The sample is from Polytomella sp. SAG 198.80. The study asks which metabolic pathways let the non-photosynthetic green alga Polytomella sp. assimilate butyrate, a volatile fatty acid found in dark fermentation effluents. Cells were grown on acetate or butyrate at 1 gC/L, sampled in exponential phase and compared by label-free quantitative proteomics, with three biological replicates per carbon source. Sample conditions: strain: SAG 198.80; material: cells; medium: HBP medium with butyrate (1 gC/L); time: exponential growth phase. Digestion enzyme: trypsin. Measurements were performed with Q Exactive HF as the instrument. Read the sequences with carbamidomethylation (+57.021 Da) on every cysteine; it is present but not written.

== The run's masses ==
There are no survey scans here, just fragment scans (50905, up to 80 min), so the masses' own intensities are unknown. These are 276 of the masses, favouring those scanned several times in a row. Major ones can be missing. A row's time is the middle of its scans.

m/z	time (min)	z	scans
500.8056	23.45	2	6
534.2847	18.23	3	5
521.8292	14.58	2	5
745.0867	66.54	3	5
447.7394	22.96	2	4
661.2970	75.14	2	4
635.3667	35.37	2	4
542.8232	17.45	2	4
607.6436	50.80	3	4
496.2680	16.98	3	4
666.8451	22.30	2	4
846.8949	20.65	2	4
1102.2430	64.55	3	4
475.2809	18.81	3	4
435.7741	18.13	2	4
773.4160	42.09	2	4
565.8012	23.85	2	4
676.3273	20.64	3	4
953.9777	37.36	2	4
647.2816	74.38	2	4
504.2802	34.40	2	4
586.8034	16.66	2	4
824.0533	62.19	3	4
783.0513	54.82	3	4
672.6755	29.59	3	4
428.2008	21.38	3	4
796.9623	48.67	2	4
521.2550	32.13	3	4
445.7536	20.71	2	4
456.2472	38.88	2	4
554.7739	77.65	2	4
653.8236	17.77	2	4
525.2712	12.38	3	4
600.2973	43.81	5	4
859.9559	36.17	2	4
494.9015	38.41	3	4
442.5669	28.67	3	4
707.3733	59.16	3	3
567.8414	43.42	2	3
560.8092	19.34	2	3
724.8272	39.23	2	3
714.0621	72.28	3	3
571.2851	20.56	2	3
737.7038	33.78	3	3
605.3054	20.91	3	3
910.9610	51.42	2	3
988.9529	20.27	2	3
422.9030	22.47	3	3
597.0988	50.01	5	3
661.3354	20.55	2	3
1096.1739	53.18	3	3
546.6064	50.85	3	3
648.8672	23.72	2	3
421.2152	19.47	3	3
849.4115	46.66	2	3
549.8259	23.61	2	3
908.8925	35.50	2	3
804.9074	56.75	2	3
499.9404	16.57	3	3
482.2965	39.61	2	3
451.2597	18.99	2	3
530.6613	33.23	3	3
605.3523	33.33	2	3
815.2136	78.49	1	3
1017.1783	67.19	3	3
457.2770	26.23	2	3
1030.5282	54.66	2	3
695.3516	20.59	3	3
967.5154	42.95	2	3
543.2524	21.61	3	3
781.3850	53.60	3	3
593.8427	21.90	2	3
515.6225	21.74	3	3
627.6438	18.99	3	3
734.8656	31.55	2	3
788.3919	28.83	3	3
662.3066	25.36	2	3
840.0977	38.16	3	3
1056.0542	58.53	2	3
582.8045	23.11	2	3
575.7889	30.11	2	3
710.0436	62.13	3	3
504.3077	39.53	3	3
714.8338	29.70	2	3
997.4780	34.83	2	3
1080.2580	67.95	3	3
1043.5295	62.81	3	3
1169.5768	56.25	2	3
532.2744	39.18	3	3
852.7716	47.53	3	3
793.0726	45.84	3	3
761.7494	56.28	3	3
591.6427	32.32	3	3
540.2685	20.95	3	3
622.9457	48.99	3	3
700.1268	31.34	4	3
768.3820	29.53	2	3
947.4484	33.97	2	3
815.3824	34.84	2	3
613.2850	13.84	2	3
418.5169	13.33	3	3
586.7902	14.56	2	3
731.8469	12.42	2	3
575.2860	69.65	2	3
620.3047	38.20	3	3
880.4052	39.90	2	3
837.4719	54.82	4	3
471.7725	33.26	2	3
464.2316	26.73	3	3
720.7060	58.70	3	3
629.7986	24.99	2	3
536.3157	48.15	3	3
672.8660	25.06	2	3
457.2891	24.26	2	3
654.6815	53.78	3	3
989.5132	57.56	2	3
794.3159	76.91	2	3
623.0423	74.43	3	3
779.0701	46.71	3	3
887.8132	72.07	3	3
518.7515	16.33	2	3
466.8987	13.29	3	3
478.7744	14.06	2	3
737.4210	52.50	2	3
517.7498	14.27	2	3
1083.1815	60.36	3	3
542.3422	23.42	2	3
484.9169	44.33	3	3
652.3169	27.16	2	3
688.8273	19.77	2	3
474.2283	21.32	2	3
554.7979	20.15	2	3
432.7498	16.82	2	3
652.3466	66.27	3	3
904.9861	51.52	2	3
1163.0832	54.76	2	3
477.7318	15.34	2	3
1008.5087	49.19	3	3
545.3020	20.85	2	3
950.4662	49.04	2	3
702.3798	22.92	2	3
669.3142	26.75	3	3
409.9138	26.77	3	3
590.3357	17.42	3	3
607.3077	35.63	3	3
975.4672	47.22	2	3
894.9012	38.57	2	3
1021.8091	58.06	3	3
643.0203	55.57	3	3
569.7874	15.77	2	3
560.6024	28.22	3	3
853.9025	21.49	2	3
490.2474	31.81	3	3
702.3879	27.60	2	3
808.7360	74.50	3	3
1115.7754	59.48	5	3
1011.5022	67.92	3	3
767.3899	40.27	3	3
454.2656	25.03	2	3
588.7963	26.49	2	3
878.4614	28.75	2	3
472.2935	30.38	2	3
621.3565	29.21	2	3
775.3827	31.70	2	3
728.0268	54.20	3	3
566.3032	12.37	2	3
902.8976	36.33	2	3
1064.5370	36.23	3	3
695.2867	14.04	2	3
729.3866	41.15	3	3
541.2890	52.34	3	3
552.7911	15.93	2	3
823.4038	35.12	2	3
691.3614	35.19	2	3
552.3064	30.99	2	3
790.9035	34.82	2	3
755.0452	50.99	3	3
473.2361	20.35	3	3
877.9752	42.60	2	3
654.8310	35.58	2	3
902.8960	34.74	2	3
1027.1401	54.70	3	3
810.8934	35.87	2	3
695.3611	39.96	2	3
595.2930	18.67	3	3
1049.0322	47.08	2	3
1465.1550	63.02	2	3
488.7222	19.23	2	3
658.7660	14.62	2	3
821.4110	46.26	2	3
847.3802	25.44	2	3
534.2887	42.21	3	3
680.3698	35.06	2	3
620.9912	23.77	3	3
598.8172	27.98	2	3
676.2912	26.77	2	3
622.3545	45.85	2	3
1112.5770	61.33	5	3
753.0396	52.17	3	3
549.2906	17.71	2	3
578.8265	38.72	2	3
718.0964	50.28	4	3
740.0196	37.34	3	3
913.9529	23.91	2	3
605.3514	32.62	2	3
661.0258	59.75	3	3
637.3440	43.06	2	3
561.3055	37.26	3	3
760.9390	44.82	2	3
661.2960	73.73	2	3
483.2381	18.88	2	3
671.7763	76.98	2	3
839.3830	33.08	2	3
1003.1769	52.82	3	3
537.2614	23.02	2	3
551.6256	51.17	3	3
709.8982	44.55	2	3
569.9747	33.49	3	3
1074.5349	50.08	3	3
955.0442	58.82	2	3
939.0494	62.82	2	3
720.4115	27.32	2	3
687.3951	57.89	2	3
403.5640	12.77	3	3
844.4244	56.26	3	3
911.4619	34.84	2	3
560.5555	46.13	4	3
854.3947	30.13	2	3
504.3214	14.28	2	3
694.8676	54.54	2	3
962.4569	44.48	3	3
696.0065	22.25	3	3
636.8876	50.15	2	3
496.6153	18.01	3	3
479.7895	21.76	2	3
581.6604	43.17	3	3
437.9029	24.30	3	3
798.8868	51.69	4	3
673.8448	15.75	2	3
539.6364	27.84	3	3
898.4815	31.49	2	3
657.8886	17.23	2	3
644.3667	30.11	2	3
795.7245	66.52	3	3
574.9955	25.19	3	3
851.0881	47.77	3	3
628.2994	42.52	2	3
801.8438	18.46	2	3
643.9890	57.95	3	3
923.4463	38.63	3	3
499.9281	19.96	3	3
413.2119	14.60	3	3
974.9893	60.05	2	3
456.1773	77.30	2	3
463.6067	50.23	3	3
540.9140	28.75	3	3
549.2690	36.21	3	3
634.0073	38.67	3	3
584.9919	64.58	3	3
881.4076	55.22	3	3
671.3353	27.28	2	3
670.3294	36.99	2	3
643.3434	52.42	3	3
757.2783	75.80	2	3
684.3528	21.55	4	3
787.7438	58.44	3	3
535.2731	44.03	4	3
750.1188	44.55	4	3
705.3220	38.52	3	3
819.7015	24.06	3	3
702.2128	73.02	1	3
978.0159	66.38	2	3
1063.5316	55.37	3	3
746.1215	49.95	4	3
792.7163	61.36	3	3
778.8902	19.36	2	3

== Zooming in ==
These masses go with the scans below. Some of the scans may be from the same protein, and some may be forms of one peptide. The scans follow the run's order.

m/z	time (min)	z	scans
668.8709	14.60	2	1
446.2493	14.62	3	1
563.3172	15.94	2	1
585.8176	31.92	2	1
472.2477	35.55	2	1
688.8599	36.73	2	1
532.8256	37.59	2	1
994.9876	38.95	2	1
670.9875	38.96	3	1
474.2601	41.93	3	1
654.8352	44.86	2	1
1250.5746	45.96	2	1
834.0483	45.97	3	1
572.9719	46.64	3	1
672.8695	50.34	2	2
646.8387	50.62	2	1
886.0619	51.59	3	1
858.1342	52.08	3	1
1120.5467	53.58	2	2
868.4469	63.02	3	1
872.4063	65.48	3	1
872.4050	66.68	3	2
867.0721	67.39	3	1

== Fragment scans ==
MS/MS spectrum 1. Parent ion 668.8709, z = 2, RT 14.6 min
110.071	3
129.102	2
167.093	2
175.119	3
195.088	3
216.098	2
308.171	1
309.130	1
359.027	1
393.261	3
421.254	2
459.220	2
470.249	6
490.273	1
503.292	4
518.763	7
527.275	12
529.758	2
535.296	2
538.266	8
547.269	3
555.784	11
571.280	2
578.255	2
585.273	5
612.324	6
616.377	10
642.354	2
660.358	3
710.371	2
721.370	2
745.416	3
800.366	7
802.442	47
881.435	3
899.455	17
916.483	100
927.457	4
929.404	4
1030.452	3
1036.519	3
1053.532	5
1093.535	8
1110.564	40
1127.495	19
Interpretation: LLGHNGEINTLR
How sure: 0.99
Fragment annotation: 110.071 [imm(H)]; 167.093 [internal GH-CO]; 175.119 [y1]; 195.088 [internal GH]; 216.098 [internal NT]; 308.171 [internal LGH]; 309.130 [internal GHN]; 393.261 [a4]; 421.254 [b4]; 503.292 [y4]; 518.763 [y9-NH3²⁺]; 527.275 [y9²⁺]; 535.296 [b5]; 547.269 [y10-NH3²⁺]; 555.784 [y10²⁺]; 612.324 [y11²⁺]; 616.377 [y5]; 660.358 [parent-NH3²⁺]; 721.370 [b7]; 745.416 [y6]; 802.442 [y7]; 899.455 [y8-NH3]; 916.483 [y8]; 1036.519 [y9-NH3]; 1053.532 [y9]; 1093.535 [y10-NH3]; 1110.564 [y10]

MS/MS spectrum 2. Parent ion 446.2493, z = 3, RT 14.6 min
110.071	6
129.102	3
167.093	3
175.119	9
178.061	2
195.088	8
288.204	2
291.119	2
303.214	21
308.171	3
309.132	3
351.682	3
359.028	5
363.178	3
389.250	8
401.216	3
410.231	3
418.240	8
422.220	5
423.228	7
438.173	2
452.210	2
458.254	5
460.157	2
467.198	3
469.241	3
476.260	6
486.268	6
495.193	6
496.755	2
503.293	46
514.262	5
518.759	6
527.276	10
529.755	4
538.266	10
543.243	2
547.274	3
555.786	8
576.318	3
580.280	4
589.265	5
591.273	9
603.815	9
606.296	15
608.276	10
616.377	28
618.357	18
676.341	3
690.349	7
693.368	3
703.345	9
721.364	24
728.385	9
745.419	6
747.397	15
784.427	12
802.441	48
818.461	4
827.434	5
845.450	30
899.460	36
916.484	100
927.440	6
Same neutral mass as scan 1, in a different charge state and at about the same time. The peaks in common include that scan's y1, y4, y5, y6, y7, y8, y9²⁺ and y10²⁺.
Interpretation: LLGHNGEINTLR
How sure: 0.99
Fragment annotation: 110.071 [imm(H)]; 167.093 [internal GH-CO]; 175.119 [y1]; 195.088 [internal GH]; 288.204 [y2]; 308.171 [internal LGH]; 309.132 [internal GHN]; 389.250 [y3]; 438.173 [internal HNGE]; 486.268 [y4-NH3]; 503.293 [y4]; 518.759 [y9-NH3²⁺]; 527.276 [y9²⁺]; 547.274 [y10-NH3²⁺]; 555.786 [y10²⁺]; 603.815 [y11-NH3²⁺]; 616.377 [y5]; 693.368 [a7]; 703.345 [b7-H2O]; 721.364 [b7]; 745.419 [y6]; 784.427 [y7-H2O]; 802.441 [y7]; 899.460 [y8-NH3]; 916.484 [y8]

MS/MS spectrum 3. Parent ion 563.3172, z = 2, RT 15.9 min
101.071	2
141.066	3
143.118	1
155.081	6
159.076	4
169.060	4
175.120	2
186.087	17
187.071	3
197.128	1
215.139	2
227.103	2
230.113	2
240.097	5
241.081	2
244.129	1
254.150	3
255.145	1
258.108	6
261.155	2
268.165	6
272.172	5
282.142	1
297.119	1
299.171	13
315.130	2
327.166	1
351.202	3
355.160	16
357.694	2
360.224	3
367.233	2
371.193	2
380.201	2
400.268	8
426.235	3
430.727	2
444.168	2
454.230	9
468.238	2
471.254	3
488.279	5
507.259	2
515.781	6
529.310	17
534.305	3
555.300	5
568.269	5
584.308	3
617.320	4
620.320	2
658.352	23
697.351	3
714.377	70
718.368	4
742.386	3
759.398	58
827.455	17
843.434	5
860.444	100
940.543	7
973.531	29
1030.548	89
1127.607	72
Interpretation: GQLLPEQVNK
How sure: 0.99
Fragment annotation: 101.071 [imm(Q)]; 169.060 [b2-NH3]; 186.087 [b2]; 244.129 [y2-NH3]; 261.155 [y2]; 282.142 [b3-NH3]; 299.171 [b3]; 355.160 [internal PEQ]; 357.694 [y6²⁺]; 360.224 [y3]; 454.230 [internal PEQV]; 471.254 [y4-NH3]; 488.279 [y4]; 568.269 [internal PEQVN]; 617.320 [y5]; 697.351 [y6-NH3]; 714.377 [y6]; 827.455 [y7]; 940.543 [y8]

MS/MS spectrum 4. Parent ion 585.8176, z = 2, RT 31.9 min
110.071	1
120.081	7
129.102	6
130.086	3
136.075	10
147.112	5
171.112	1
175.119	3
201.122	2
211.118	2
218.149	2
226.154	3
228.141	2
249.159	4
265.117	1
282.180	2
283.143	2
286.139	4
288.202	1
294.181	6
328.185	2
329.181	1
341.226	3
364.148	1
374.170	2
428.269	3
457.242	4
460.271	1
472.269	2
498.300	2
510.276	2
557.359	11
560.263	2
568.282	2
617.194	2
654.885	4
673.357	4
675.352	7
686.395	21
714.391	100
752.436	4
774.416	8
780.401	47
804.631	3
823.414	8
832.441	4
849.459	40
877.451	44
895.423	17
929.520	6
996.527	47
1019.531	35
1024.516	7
Interpretation: ARLPFEYFK
How sure: 0.95
Fragment annotation: 120.081 [imm(F)]; 129.102 [y1-H2O]; 130.086 [y1-NH3]; 136.075 [imm(Y)]; 147.112 [y1]; 211.118 [b2-NH3]; 294.181 [y2]; 341.226 [b3]; 374.170 [internal PFE]; 457.242 [y3]; 686.395 [a6]; 714.391 [b6]; 849.459 [a7]; 877.451 [b7]; 996.527 [a8]; 1024.516 [b8]

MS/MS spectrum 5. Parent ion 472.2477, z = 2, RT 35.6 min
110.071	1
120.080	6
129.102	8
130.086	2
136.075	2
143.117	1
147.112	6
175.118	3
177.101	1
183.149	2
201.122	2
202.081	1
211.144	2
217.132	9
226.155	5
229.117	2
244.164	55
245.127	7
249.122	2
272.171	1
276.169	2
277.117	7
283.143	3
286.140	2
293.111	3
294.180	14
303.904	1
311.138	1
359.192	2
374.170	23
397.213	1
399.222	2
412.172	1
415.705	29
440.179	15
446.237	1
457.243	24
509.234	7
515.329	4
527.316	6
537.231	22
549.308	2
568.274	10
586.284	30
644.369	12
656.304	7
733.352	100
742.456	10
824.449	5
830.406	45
Relative to scan 4, this peptide measures about 227.14 Da lighter. Shared peaks include scan 4's y1, y2 and y3.
Interpretation: LPFEYFK
How sure: 0.99
Fragment annotation: 120.080 [imm(F)]; 129.102 [y1-H2O]; 130.086 [y1-NH3]; 136.075 [imm(Y)]; 147.112 [y1]; 183.149 [a2]; 211.144 [b2]; 217.132 [internal PF-CO]; 245.127 [internal PF]; 249.122 [internal FE-CO]; 276.169 [y2-H2O]; 277.117 [internal FE]; 283.143 [internal YF-CO]; 293.111 [internal EY]; 294.180 [y2]; 311.138 [internal YF]; 374.170 [internal PFE]; 415.705 [y6²⁺]; 440.179 [internal FEY]; 457.243 [y3]; 537.231 [internal PFEY]; 568.274 [y4-H2O]; 586.284 [y4]; 733.352 [y5]; 830.406 [y6]

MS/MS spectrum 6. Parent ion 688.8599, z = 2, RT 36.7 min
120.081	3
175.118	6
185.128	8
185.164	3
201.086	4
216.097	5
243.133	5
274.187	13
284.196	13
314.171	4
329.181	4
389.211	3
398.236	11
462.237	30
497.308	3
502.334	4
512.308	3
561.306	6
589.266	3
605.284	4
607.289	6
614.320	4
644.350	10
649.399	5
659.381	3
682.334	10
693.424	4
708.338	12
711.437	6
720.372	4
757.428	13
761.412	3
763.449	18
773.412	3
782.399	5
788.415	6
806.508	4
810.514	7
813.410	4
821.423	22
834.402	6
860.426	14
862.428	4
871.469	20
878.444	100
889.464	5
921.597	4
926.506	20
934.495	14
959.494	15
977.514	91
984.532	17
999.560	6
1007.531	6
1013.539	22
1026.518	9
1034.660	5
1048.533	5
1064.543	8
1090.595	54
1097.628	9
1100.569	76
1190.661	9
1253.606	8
Interpretation: EALELLM[+15.9949]VPM[+15.9949]AK
How sure: 0.90
Fragment annotation: 201.086 [b2]; 314.171 [b3]; 398.236 [y4-CH4SO]; 462.237 [y4]; 497.308 [y5-CH4SO]; 561.306 [y5]; 708.338 [y6]; 757.428 [y7-CH4SO]; 821.423 [y7]

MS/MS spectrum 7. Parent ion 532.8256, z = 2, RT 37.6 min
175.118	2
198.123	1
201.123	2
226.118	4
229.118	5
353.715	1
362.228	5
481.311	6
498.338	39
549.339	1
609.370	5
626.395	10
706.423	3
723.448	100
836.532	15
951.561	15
Interpretation: LDLPQPLLR
How sure: 0.99
Fragment annotation: 175.118 [y1]; 198.123 [internal PQ-CO]; 201.123 [a2]; 226.118 [internal PQ]; 229.118 [b2]; 353.715 [y6-NH3²⁺]; 362.228 [y6²⁺]; 481.311 [y4-NH3]; 498.338 [y4]; 549.339 [internal PQPLL]; 609.370 [y5-NH3]; 626.395 [y5]; 706.423 [y6-NH3]; 723.448 [y6]; 836.532 [y7]; 951.561 [y8]

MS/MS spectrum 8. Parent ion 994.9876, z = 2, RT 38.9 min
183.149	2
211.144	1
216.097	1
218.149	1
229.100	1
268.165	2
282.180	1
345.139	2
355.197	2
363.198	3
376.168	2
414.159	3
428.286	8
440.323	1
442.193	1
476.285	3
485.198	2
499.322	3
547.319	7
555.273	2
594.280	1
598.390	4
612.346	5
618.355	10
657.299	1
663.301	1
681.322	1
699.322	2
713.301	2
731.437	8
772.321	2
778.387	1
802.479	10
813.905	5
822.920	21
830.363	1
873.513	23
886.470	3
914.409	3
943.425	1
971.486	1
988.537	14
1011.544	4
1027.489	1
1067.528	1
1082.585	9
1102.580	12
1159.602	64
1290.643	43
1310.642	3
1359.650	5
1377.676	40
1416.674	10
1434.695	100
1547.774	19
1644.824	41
Interpretation: TGGEPLGSMGNDAALAALSTR
How sure: 0.99
Fragment annotation: 183.149 [internal PL-CO]; 211.144 [internal PL]; 216.097 [b3]; 268.165 [internal PLG]; 345.139 [b4]; 355.197 [internal PLGS]; 363.198 [y3]; 442.193 [b5]; 476.285 [y4]; 547.319 [y5]; 555.273 [b6]; 594.280 [b7-H2O]; 618.355 [y6]; 681.322 [b8-H2O]; 699.322 [b8]; 731.437 [y7]; 802.479 [y8]; 813.905 [y17-H2O²⁺]; 822.920 [y17²⁺]; 830.363 [b9]; 873.513 [y9]; 988.537 [y10]; 1102.580 [y11]; 1159.602 [y12]; 1290.643 [y13]; 1359.650 [y14-H2O]; 1377.676 [y14]; 1416.674 [y15-H2O]; 1434.695 [y15]; 1547.774 [y16]; 1644.824 [y17]

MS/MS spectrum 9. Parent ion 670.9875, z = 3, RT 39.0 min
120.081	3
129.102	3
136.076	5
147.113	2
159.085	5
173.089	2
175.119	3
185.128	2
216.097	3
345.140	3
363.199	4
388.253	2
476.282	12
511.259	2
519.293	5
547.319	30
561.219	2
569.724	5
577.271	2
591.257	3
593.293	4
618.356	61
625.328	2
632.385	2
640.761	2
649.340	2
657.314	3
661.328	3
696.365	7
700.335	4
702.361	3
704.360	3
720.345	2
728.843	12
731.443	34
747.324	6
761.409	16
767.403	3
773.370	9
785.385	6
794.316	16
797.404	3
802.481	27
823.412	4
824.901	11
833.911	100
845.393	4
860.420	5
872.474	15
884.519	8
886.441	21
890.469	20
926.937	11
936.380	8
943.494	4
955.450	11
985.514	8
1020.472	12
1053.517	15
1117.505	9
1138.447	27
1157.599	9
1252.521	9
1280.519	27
Relative to scan 8, this peptide measures about 21.98 Da heavier. Shared peaks include that scan's b3, b4, y3, y4, y5, y6, y7 and y8. Shifted by that mass, divided by the ion's charge: scan 8's y17²⁺ to 833.911.
Interpretation: TGGEPLGSMGNDAALAALSTR with a sodium ion in place of a proton (+21.982 Da) (unlocalised)
How sure: 0.90
Fragment annotation: 175.119 [y1]; 185.128 [internal AL]; 216.097 [b3]; 345.140 [b4]; 363.199 [y3]; 476.282 [y4]; 547.319 [y5]; 618.356 [y6]; 700.335 [y14²⁺]; 728.843 [y15²⁺]; 731.443 [y7]; 785.385 [y16²⁺]; 802.481 [y8]; 824.901 [y17-H2O²⁺]; 833.911 [y17²⁺]; 926.937 [y19²⁺]; 955.450 [y20²⁺]; 1138.447 [b12]; 1252.521 [a14]; 1280.519 [b14]

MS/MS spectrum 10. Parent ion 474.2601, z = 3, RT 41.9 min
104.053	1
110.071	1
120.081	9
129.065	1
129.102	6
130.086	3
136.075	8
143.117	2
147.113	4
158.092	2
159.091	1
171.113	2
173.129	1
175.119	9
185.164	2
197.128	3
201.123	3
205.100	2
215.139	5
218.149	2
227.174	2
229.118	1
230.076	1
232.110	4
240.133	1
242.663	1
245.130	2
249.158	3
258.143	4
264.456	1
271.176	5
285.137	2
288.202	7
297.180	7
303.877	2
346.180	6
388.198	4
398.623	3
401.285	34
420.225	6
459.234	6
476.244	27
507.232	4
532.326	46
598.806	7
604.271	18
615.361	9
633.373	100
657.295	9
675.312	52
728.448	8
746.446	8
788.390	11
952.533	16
Interpretation: KCVTDALTMLIR
How sure: 0.99
Fragment annotation: 104.053 [imm(M)]; 158.092 [y1-NH3]; 173.129 [internal VT-CO]; 175.119 [y1]; 197.128 [internal LT-H2O]; 201.123 [internal VT]; 215.139 [internal LT]; 227.174 [internal LI]; 245.130 [b4²⁺]; 271.176 [y2-NH3]; 288.202 [y2]; 346.180 [internal LTM]; 388.198 [b3]; 401.285 [y3]; 532.326 [y4]; 604.271 [b5]; 615.361 [y5-H2O]; 633.373 [y5]; 657.295 [b6-H2O]; 675.312 [b6]; 728.448 [y6-H2O]; 746.446 [y6]; 788.390 [b7]

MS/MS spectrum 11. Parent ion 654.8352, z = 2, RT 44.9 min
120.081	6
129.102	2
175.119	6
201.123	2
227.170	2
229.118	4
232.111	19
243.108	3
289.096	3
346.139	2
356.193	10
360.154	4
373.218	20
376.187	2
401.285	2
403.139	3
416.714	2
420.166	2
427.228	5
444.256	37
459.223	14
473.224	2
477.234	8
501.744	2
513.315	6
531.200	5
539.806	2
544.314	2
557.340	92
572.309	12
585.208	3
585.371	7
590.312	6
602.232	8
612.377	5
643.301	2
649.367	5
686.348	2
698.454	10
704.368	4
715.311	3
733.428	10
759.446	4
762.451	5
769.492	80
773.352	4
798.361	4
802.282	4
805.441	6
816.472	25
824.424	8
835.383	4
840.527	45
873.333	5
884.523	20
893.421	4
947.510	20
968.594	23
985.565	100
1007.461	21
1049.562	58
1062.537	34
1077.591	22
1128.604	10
Interpretation: CVTDALTM[+15.9949]LIR
How sure: 0.95
Fragment annotation: 175.119 [y1]; 232.111 [a2]; 373.218 [y6-NH3²⁺]; 401.285 [y3]; 585.371 [y5-CH4SO]; 649.367 [y5]; 698.454 [y6-CH4SO]; 762.451 [y6]; 769.492 [y7-CH4SO]; 985.565 [y9-CH4SO]; 1049.562 [y9]

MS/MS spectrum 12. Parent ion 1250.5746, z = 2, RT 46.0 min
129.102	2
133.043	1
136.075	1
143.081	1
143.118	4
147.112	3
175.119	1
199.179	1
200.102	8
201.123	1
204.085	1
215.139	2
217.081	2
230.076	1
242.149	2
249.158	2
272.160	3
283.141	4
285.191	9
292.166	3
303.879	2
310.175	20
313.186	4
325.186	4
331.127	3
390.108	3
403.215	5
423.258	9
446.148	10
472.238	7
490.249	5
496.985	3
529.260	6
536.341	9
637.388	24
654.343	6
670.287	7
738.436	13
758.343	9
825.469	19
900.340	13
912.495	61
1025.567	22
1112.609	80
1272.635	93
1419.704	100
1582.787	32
Interpretation: AAGITDNDCYFCSLSSTTLIYK
How sure: 0.99
Fragment annotation: 129.102 [y1-H2O]; 133.043 [imm(C(cam))]; 136.075 [imm(Y)]; 143.081 [b2]; 147.112 [y1]; 200.102 [b3]; 201.123 [internal SL]; 215.139 [internal IT]; 217.081 [internal TD]; 230.076 [internal DN]; 242.149 [internal AGI]; 272.160 [internal GIT]; 285.191 [a4]; 292.166 [y2-H2O]; 310.175 [y2]; 313.186 [b4]; 390.108 [internal NDC]; 403.215 [internal STTL]; 423.258 [y3]; 446.148 [internal TDND]; 529.260 [b6]; 536.341 [y4]; 637.388 [y5]; 738.436 [y6]; 825.469 [y7]; 900.340 [b9-H2O]; 912.495 [y8]; 1112.609 [y10]; 1272.635 [y11]; 1419.704 [y12]; 1582.787 [y13]

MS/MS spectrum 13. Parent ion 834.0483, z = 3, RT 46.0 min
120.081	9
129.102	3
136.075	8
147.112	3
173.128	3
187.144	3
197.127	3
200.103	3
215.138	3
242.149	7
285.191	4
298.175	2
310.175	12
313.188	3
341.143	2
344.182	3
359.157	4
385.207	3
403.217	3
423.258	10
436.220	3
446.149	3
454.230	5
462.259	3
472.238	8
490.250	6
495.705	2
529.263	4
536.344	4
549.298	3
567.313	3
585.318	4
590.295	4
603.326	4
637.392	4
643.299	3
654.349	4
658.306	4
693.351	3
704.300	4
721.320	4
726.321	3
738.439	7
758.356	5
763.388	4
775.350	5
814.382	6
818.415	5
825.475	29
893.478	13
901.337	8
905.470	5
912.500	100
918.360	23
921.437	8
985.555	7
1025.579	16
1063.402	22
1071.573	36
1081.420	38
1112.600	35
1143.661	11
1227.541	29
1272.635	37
The same neutral mass as scan 12, in a different charge state and at about the same time. The peaks in common include that scan's y3, y4, y5, y6, y7, y8, y10 and y11.
Interpretation: AAGITDNDCYFCSLSSTTLIYK
How sure: 0.99
Fragment annotation: 120.081 [imm(F)]; 129.102 [y1-H2O]; 136.075 [imm(Y)]; 147.112 [y1]; 187.144 [internal IT-CO]; 197.127 [internal IT-H2O]; 200.103 [b3]; 215.138 [internal IT]; 242.149 [internal AGI]; 285.191 [a4]; 310.175 [y2]; 313.188 [b4]; 403.217 [internal STTL]; 423.258 [y3]; 446.149 [internal TDND]; 529.263 [b6]; 536.344 [y4]; 637.392 [y5]; 643.299 [b7]; 738.439 [y6]; 825.475 [y7]; 901.337 [b9-NH3]; 912.500 [y8]; 918.360 [b9]; 1025.579 [y9]; 1063.402 [b10-H2O]; 1081.420 [b10]; 1112.600 [y10]; 1272.635 [y11]

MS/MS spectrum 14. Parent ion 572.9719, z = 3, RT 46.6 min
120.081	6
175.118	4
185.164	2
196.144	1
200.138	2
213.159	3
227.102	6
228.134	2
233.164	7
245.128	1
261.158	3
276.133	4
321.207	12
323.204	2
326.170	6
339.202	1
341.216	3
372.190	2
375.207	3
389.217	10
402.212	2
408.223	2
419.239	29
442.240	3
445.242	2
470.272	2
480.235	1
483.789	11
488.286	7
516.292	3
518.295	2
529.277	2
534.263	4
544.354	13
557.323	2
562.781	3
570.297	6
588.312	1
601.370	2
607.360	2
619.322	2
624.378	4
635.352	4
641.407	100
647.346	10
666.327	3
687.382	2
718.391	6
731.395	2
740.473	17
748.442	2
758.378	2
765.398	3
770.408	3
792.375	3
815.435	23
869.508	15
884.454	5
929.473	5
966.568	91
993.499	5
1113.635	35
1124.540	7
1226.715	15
Interpretation: QLFAQVTNPAIDPFR
How sure: 0.99
Fragment annotation: 120.081 [imm(F)]; 175.118 [y1]; 326.170 [internal IDP]; 372.190 [b3-NH3]; 389.217 [b3]; 402.212 [y3-NH3]; 408.223 [y7²⁺]; 419.239 [y3]; 442.240 [b4-H2O]; 534.263 [y4]; 570.297 [b5-H2O]; 588.312 [b5]; 647.346 [y5]; 687.382 [b6]; 718.391 [y6]; 770.408 [b7-H2O]; 815.435 [y7]; 884.454 [b8-H2O]; 929.473 [y8]
Another precursor seems to contribute: IFQVIFPEVPGALKR [z=3] - 261.158 [b2]; 488.286 [b4]; 544.354 [y5]; 601.370 [b5]; 641.407 [y6]; 740.473 [y7]; 966.568 [y9]; 1113.635 [y10]; 1226.715 [y11]

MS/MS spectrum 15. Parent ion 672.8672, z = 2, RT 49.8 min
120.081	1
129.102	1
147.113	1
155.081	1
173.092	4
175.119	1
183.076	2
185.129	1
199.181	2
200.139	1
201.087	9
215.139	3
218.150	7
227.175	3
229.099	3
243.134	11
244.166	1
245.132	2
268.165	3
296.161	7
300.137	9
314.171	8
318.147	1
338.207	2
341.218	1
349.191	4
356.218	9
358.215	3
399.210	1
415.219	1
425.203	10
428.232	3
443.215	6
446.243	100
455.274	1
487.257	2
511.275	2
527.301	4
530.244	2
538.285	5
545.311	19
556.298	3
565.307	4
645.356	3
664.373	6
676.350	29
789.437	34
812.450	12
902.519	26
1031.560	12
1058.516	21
Relative to scan 6, the neutral mass is about 31.99 Da lighter. Shared peaks include scan 6's b2 and b3. Moved by the same mass: that scan's y6 to 676.350, y7 to 789.437.
Interpretation: EALELLMVPMAK
How sure: 0.99
Fragment annotation: 129.102 [y1-H2O]; 147.113 [y1]; 173.092 [a2]; 183.076 [b2-H2O]; 185.129 [internal AL]; 199.181 [internal LL-CO]; 200.139 [y2-H2O]; 201.087 [b2]; 215.139 [internal LE-CO]; 218.150 [y2]; 227.175 [internal LL]; 229.099 [internal PM]; 243.134 [internal LE]; 245.132 [internal LM]; 296.161 [b3-H2O]; 300.137 [internal PMA]; 314.171 [b3]; 338.207 [internal LEL-H2O]; 349.191 [y3]; 356.218 [internal LEL]; 358.215 [internal LLM]; 415.219 [a4]; 425.203 [b4-H2O]; 428.232 [y4-H2O]; 443.215 [b4]; 446.243 [y4]; 487.257 [internal ELLM]; 538.285 [b5-H2O]; 545.311 [y5]; 556.298 [b5]; 676.350 [y6]; 789.437 [y7]; 902.519 [y8]; 1031.560 [y9]

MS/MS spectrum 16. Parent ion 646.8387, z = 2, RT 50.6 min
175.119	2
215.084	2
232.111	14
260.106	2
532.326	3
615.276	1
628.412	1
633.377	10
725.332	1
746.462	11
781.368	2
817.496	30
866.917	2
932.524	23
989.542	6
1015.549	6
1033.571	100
Relative to scan 11, this peptide measures about 15.99 Da lighter. The peaks in common include scan 11's y1. Moved by the same mass: scan 11's y5 to 633.377, y6 to 746.462, y9 to 1033.571.
Interpretation: CVTDALTMLIR
How sure: 0.99
Fragment annotation: 175.119 [y1]; 232.111 [a2]; 260.106 [b2]; 532.326 [y4]; 633.377 [y5]; 746.462 [y6]; 817.496 [y7]; 932.524 [y8]; 1033.571 [y9]

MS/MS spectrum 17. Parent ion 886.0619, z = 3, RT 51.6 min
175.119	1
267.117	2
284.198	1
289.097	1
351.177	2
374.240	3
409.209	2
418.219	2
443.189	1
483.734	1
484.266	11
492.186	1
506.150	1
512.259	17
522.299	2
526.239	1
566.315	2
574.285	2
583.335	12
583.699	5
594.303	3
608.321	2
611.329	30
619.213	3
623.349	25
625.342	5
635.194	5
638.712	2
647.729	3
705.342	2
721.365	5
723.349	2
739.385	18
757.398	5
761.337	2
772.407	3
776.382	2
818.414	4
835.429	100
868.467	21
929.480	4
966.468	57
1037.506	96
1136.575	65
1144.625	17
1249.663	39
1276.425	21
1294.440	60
Interpretation: GACGCESNTGDGAGILVAMPDTFLSR
How sure: 0.90
Fragment annotation: 175.119 [y1]; 284.198 [internal GIL]; 289.097 [b3]; 409.209 [y7-H2O²⁺]; 418.219 [y7²⁺]; 483.734 [y8²⁺]; 506.150 [b5]; 522.299 [y4]; 574.285 [internal PDTFL]; 623.349 [y5]; 635.194 [b6]; 835.429 [y7]; 966.468 [y8]; 1037.506 [y9]; 1136.575 [y10]; 1249.663 [y11]; 1276.425 [b14-H2O]; 1294.440 [b14]

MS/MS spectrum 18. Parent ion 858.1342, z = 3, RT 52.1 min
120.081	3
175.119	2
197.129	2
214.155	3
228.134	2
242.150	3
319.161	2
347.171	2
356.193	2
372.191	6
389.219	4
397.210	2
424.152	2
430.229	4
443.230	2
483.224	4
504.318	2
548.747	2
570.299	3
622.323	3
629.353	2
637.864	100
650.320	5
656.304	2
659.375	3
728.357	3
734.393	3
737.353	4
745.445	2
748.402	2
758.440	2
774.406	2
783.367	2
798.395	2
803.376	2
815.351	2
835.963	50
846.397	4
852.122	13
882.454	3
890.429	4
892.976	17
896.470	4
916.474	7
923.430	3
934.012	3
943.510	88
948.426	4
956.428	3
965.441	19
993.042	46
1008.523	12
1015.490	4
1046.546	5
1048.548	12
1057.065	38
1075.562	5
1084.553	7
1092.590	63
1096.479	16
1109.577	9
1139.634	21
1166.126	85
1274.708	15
Against scan 14, this peptide measures about 855.49 Da heavier. Recurring here: that scan's b3 and y1. Shifted by that mass, divided by the ion's charge: scan 14's y3 to 1274.708 (y11 here), y7²⁺ to 835.963 (y15²⁺ here).
Interpretation: QLFAQVTNPAIDPFREAVVTSLR
How sure: 0.90
Fragment annotation: 120.081 [imm(F)]; 175.119 [y1]; 214.155 [a2]; 228.134 [internal QV]; 242.150 [b2]; 347.171 [internal FAQ]; 372.191 [b3-NH3]; 389.219 [b3]; 397.210 [internal PAID]; 443.230 [b4-NH3]; 570.299 [b5-H2O]; 629.353 [y11-NH3²⁺]; 637.864 [y11²⁺]; 835.963 [y15²⁺]; 852.122 [parent-H2O³⁺]; 892.976 [y16²⁺]; 943.510 [y17²⁺]; 993.042 [y18²⁺]; 1048.548 [y19-NH3²⁺]; 1057.065 [y19²⁺]; 1092.590 [y20²⁺]; 1166.126 [y21²⁺]; 1274.708 [y11]

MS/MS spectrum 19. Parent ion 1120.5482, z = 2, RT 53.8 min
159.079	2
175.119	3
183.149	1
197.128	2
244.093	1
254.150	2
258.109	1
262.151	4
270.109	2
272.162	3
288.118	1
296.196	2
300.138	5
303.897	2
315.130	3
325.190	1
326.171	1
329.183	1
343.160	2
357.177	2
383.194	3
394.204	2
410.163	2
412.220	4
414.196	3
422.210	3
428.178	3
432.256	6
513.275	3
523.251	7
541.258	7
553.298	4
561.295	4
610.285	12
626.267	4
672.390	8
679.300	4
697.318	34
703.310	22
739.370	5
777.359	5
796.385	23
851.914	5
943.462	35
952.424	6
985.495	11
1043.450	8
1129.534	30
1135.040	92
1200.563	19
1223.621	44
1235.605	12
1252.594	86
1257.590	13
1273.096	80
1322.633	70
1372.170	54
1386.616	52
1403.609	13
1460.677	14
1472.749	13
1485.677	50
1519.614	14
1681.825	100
Interpretation: SALGTEPVVEQWFVSSTGSMK
How sure: 0.99
Fragment annotation: 159.079 [b2]; 254.150 [b3-H2O]; 270.109 [internal GTE-H2O]; 272.162 [b3]; 288.118 [internal GTE]; 296.196 [internal PVV]; 326.171 [internal EPV]; 329.183 [b4]; 357.177 [internal VEQ]; 412.220 [b5-H2O]; 422.210 [y4]; 523.251 [y5]; 541.258 [b6-H2O]; 553.298 [internal PVVEQ]; 610.285 [y6]; 679.300 [y7-H2O]; 697.318 [y7]; 796.385 [y8]; 943.462 [y9]; 1129.534 [y10]; 1257.590 [y11]; 1386.616 [y12]; 1485.677 [y13]; 1681.825 [y15]

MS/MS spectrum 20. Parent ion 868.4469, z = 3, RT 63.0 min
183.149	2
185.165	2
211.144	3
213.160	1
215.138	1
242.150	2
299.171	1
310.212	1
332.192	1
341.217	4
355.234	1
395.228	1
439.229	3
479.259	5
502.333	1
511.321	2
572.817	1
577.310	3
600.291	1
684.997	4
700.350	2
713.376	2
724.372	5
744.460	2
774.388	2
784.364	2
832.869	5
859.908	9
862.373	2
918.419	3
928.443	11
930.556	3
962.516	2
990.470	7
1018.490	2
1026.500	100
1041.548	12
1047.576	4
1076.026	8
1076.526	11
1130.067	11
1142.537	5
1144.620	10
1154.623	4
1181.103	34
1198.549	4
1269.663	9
Interpretation: LEPIVPVHSSDSGAFDSVLELLTR and a sodium ion in place of a proton (+21.982 Da), position not fixed by the fragments
How sure: 0.40
Fragment annotation: 183.149 [internal PI-CO]; 185.165 [internal IV-CO]; 211.144 [internal PI]; 213.160 [internal IV]; 215.138 [a2]; 310.212 [internal PIV]; 502.333 [y4]; 744.460 [y6]; 859.908 [y16²⁺]; 928.443 [y17²⁺]; 930.556 [y8]; 1026.500 [y19²⁺]; 1076.026 [y20²⁺]; 1076.526 [y20²⁺ M+1]; 1181.103 [y22²⁺]

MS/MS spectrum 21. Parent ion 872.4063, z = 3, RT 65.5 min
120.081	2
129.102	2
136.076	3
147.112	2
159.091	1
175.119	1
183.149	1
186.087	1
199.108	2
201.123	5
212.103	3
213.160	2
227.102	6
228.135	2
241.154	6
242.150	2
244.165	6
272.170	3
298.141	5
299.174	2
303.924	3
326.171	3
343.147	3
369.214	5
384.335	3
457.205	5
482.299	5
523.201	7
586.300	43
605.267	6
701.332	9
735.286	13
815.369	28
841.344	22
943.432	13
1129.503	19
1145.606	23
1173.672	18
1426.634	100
Interpretation: DLPEVM[+15.9949]MMLIPEAWQNDPNMPK
How sure: 0.35
Other possibilities: DLPEVMM[+15.9949]MLIPEAWQNDPNMPK (confidence 0.30); DLPEVMMM[+15.9949]LIPEAWQNDPNMPK (confidence 0.30)
Positional isomers that this scan does not fully resolve.
Fragment annotation (first sequence): 129.102 [y1-H2O]; 147.112 [y1]; 159.091 [imm(W)]; 199.108 [internal PE-CO]; 201.123 [a2]; 212.103 [internal PN]; 227.102 [internal PE]; 244.165 [y2]; 298.141 [internal PEA]; 326.171 [b3]; 586.300 [y5]; 701.332 [y6]; 735.286 [internal PEVM[+15.9949]MM]; 815.369 [y7]; 943.432 [y8]; 1129.503 [y9]; 1426.634 [y12]

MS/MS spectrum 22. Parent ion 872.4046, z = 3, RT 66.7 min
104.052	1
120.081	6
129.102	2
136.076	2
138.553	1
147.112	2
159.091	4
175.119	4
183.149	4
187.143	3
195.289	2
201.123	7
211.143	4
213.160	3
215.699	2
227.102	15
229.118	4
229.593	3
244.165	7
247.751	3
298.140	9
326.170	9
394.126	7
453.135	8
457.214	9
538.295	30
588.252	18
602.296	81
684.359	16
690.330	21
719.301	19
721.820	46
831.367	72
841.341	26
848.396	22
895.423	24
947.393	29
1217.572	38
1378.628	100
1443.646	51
Interpretation: DLPEVMMMLIPEAWQNDPNM[+15.9949]PK
How sure: 0.90
Fragment annotation: 104.052 [imm(M)]; 129.102 [y1-H2O]; 147.112 [y1]; 159.091 [imm(W)]; 201.123 [a2]; 229.118 [b2]; 244.165 [y2]; 298.140 [internal PEA]; 326.170 [b3]; 394.126 [internal MMM]; 538.295 [y5-CH4SO]; 588.252 [internal PEVMM]; 602.296 [y5]; 721.820 [y12²⁺]; 831.367 [y7]; 895.423 [y8-CH4SO]; 947.393 [b8]; 1378.628 [y12-CH4SO]

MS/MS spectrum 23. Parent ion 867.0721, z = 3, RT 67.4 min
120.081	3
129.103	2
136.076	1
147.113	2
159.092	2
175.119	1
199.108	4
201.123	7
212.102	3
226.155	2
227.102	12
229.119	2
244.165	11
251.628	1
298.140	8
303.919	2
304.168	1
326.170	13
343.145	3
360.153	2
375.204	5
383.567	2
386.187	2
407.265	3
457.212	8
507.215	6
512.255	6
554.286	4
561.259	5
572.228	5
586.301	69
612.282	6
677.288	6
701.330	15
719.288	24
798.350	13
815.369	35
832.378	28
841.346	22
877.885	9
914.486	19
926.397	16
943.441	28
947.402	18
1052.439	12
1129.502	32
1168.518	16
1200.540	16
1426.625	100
Relative to scan 22, this peptide measures about 16.00 Da lighter. Shared peaks include scan 22's b2, b3, b8, y1 and y2. Moved by the same mass: that scan's y5 to 586.301, y7 to 815.369.
Interpretation: DLPEVMMMLIPEAWQNDPNMPK
How sure: 0.99
Fragment annotation: 129.103 [y1-H2O]; 147.113 [y1]; 159.092 [imm(W)]; 199.108 [internal PE-CO]; 201.123 [a2]; 212.102 [internal PN]; 226.155 [y2-H2O]; 227.102 [internal PE]; 229.119 [b2]; 244.165 [y2]; 298.140 [internal PEA]; 326.170 [b3]; 343.145 [internal PNM]; 375.204 [y3]; 457.212 [internal PEVM]; 507.215 [internal MMML]; 554.286 [b5]; 586.301 [y5]; 701.330 [y6]; 719.288 [internal PEVMMM]; 798.350 [b7-H2O]; 815.369 [y7]; 926.397 [y8-NH3]; 943.441 [y8]; 947.402 [b8]; 1129.502 [y9]; 1200.540 [y10]; 1426.625 [y12]

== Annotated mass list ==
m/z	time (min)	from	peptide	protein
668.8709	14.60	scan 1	LLGHNGEINTLR	Glutamine amidotransferase type-2 domain-containing protein (A0A7S0VRE8)
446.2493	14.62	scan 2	LLGHNGEINTLR	Glutamine amidotransferase type-2 domain-containing protein (A0A7S0VRE8)
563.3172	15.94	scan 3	GQLLPEQVNK	Glutamine amidotransferase type-2 domain-containing protein (A0A7S0VRE8)
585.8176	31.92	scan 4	ARLPFEYFK	Glutamine amidotransferase type-2 domain-containing protein (A0A7S0VRE8)
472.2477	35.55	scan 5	LPFEYFK	Glutamine amidotransferase type-2 domain-containing protein (A0A7S0VRE8)
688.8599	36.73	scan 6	EALELLM[+15.9949]VPM[+15.9949]AK	Glutamine amidotransferase type-2 domain-containing protein (A0A7S0VRE8)
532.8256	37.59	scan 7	LDLPQPLLR	Glutamine amidotransferase type-2 domain-containing protein (A0A7S0VRE8)
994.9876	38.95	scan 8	TGGEPLGSMGNDAALAALSTR	Glutamine amidotransferase type-2 domain-containing protein (A0A7S0VRE8)
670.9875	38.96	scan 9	TGGEPLGSMGNDAALAALSTR + a sodium ion in place of a proton (+21.982 Da) (site open)	Glutamine amidotransferase type-2 domain-containing protein (A0A7S0VRE8)
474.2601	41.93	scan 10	KCVTDALTMLIR	Glutamine amidotransferase type-2 domain-containing protein (A0A7S0VRE8)
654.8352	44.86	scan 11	CVTDALTM[+15.9949]LIR	Glutamine amidotransferase type-2 domain-containing protein (A0A7S0VRE8)
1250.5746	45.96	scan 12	AAGITDNDCYFCSLSSTTLIYK	Glutamine amidotransferase type-2 domain-containing protein (A0A7S0VRE8)
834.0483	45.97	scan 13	AAGITDNDCYFCSLSSTTLIYK	Glutamine amidotransferase type-2 domain-containing protein (A0A7S0VRE8)
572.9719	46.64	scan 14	QLFAQVTNPAIDPFR	Glutamine amidotransferase type-2 domain-containing protein (A0A7S0VRE8)
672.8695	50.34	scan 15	EALELLMVPMAK	Glutamine amidotransferase type-2 domain-containing protein (A0A7S0VRE8)
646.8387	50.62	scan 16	CVTDALTMLIR	Glutamine amidotransferase type-2 domain-containing protein (A0A7S0VRE8)
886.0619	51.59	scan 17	GACGCESNTGDGAGILVAMPDTFLSR	Glutamine amidotransferase type-2 domain-containing protein (A0A7S0VRE8)
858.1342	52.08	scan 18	QLFAQVTNPAIDPFREAVVTSLR	Glutamine amidotransferase type-2 domain-containing protein (A0A7S0VRE8)
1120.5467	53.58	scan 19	SALGTEPVVEQWFVSSTGSMK	Glutamine amidotransferase type-2 domain-containing protein (A0A7S0VRE8)
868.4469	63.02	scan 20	LEPIVPVHSSDSGAFDSVLELLTR + a sodium ion in place of a proton (+21.982 Da) (site open) (only a guess)	Glutamine amidotransferase type-2 domain-containing protein (A0A7S0VRE8), if the peptide is right
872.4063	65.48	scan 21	DLPEVM[+15.9949]MMLIPEAWQNDPNMPK (site uncertain)	Glutamine amidotransferase type-2 domain-containing protein (A0A7S0VRE8)
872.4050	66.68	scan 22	DLPEVMMMLIPEAWQNDPNM[+15.9949]PK	Glutamine amidotransferase type-2 domain-containing protein (A0A7S0VRE8)
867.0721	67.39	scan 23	DLPEVMMMLIPEAWQNDPNMPK	Glutamine amidotransferase type-2 domain-containing protein (A0A7S0VRE8)

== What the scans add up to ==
- Scans 1, 2, 3, 4, 5, 6, 7, 8, 9, 10, 11, 12, 13, 14, 15, 16, 17, 18, 19, 21, 22 and 23: 15 peptides of Glutamine amidotransferase type-2 domain-containing protein (PPAR00522_LOCUS19650, A0A7S0VRE8, Polytomella parva). These scans cover residues 106-117, 122-147, 211-231, 252-283, 320-331, 386-407, 580-644 and 664-672 of its 1701 residues. Scan 20 may belong here too.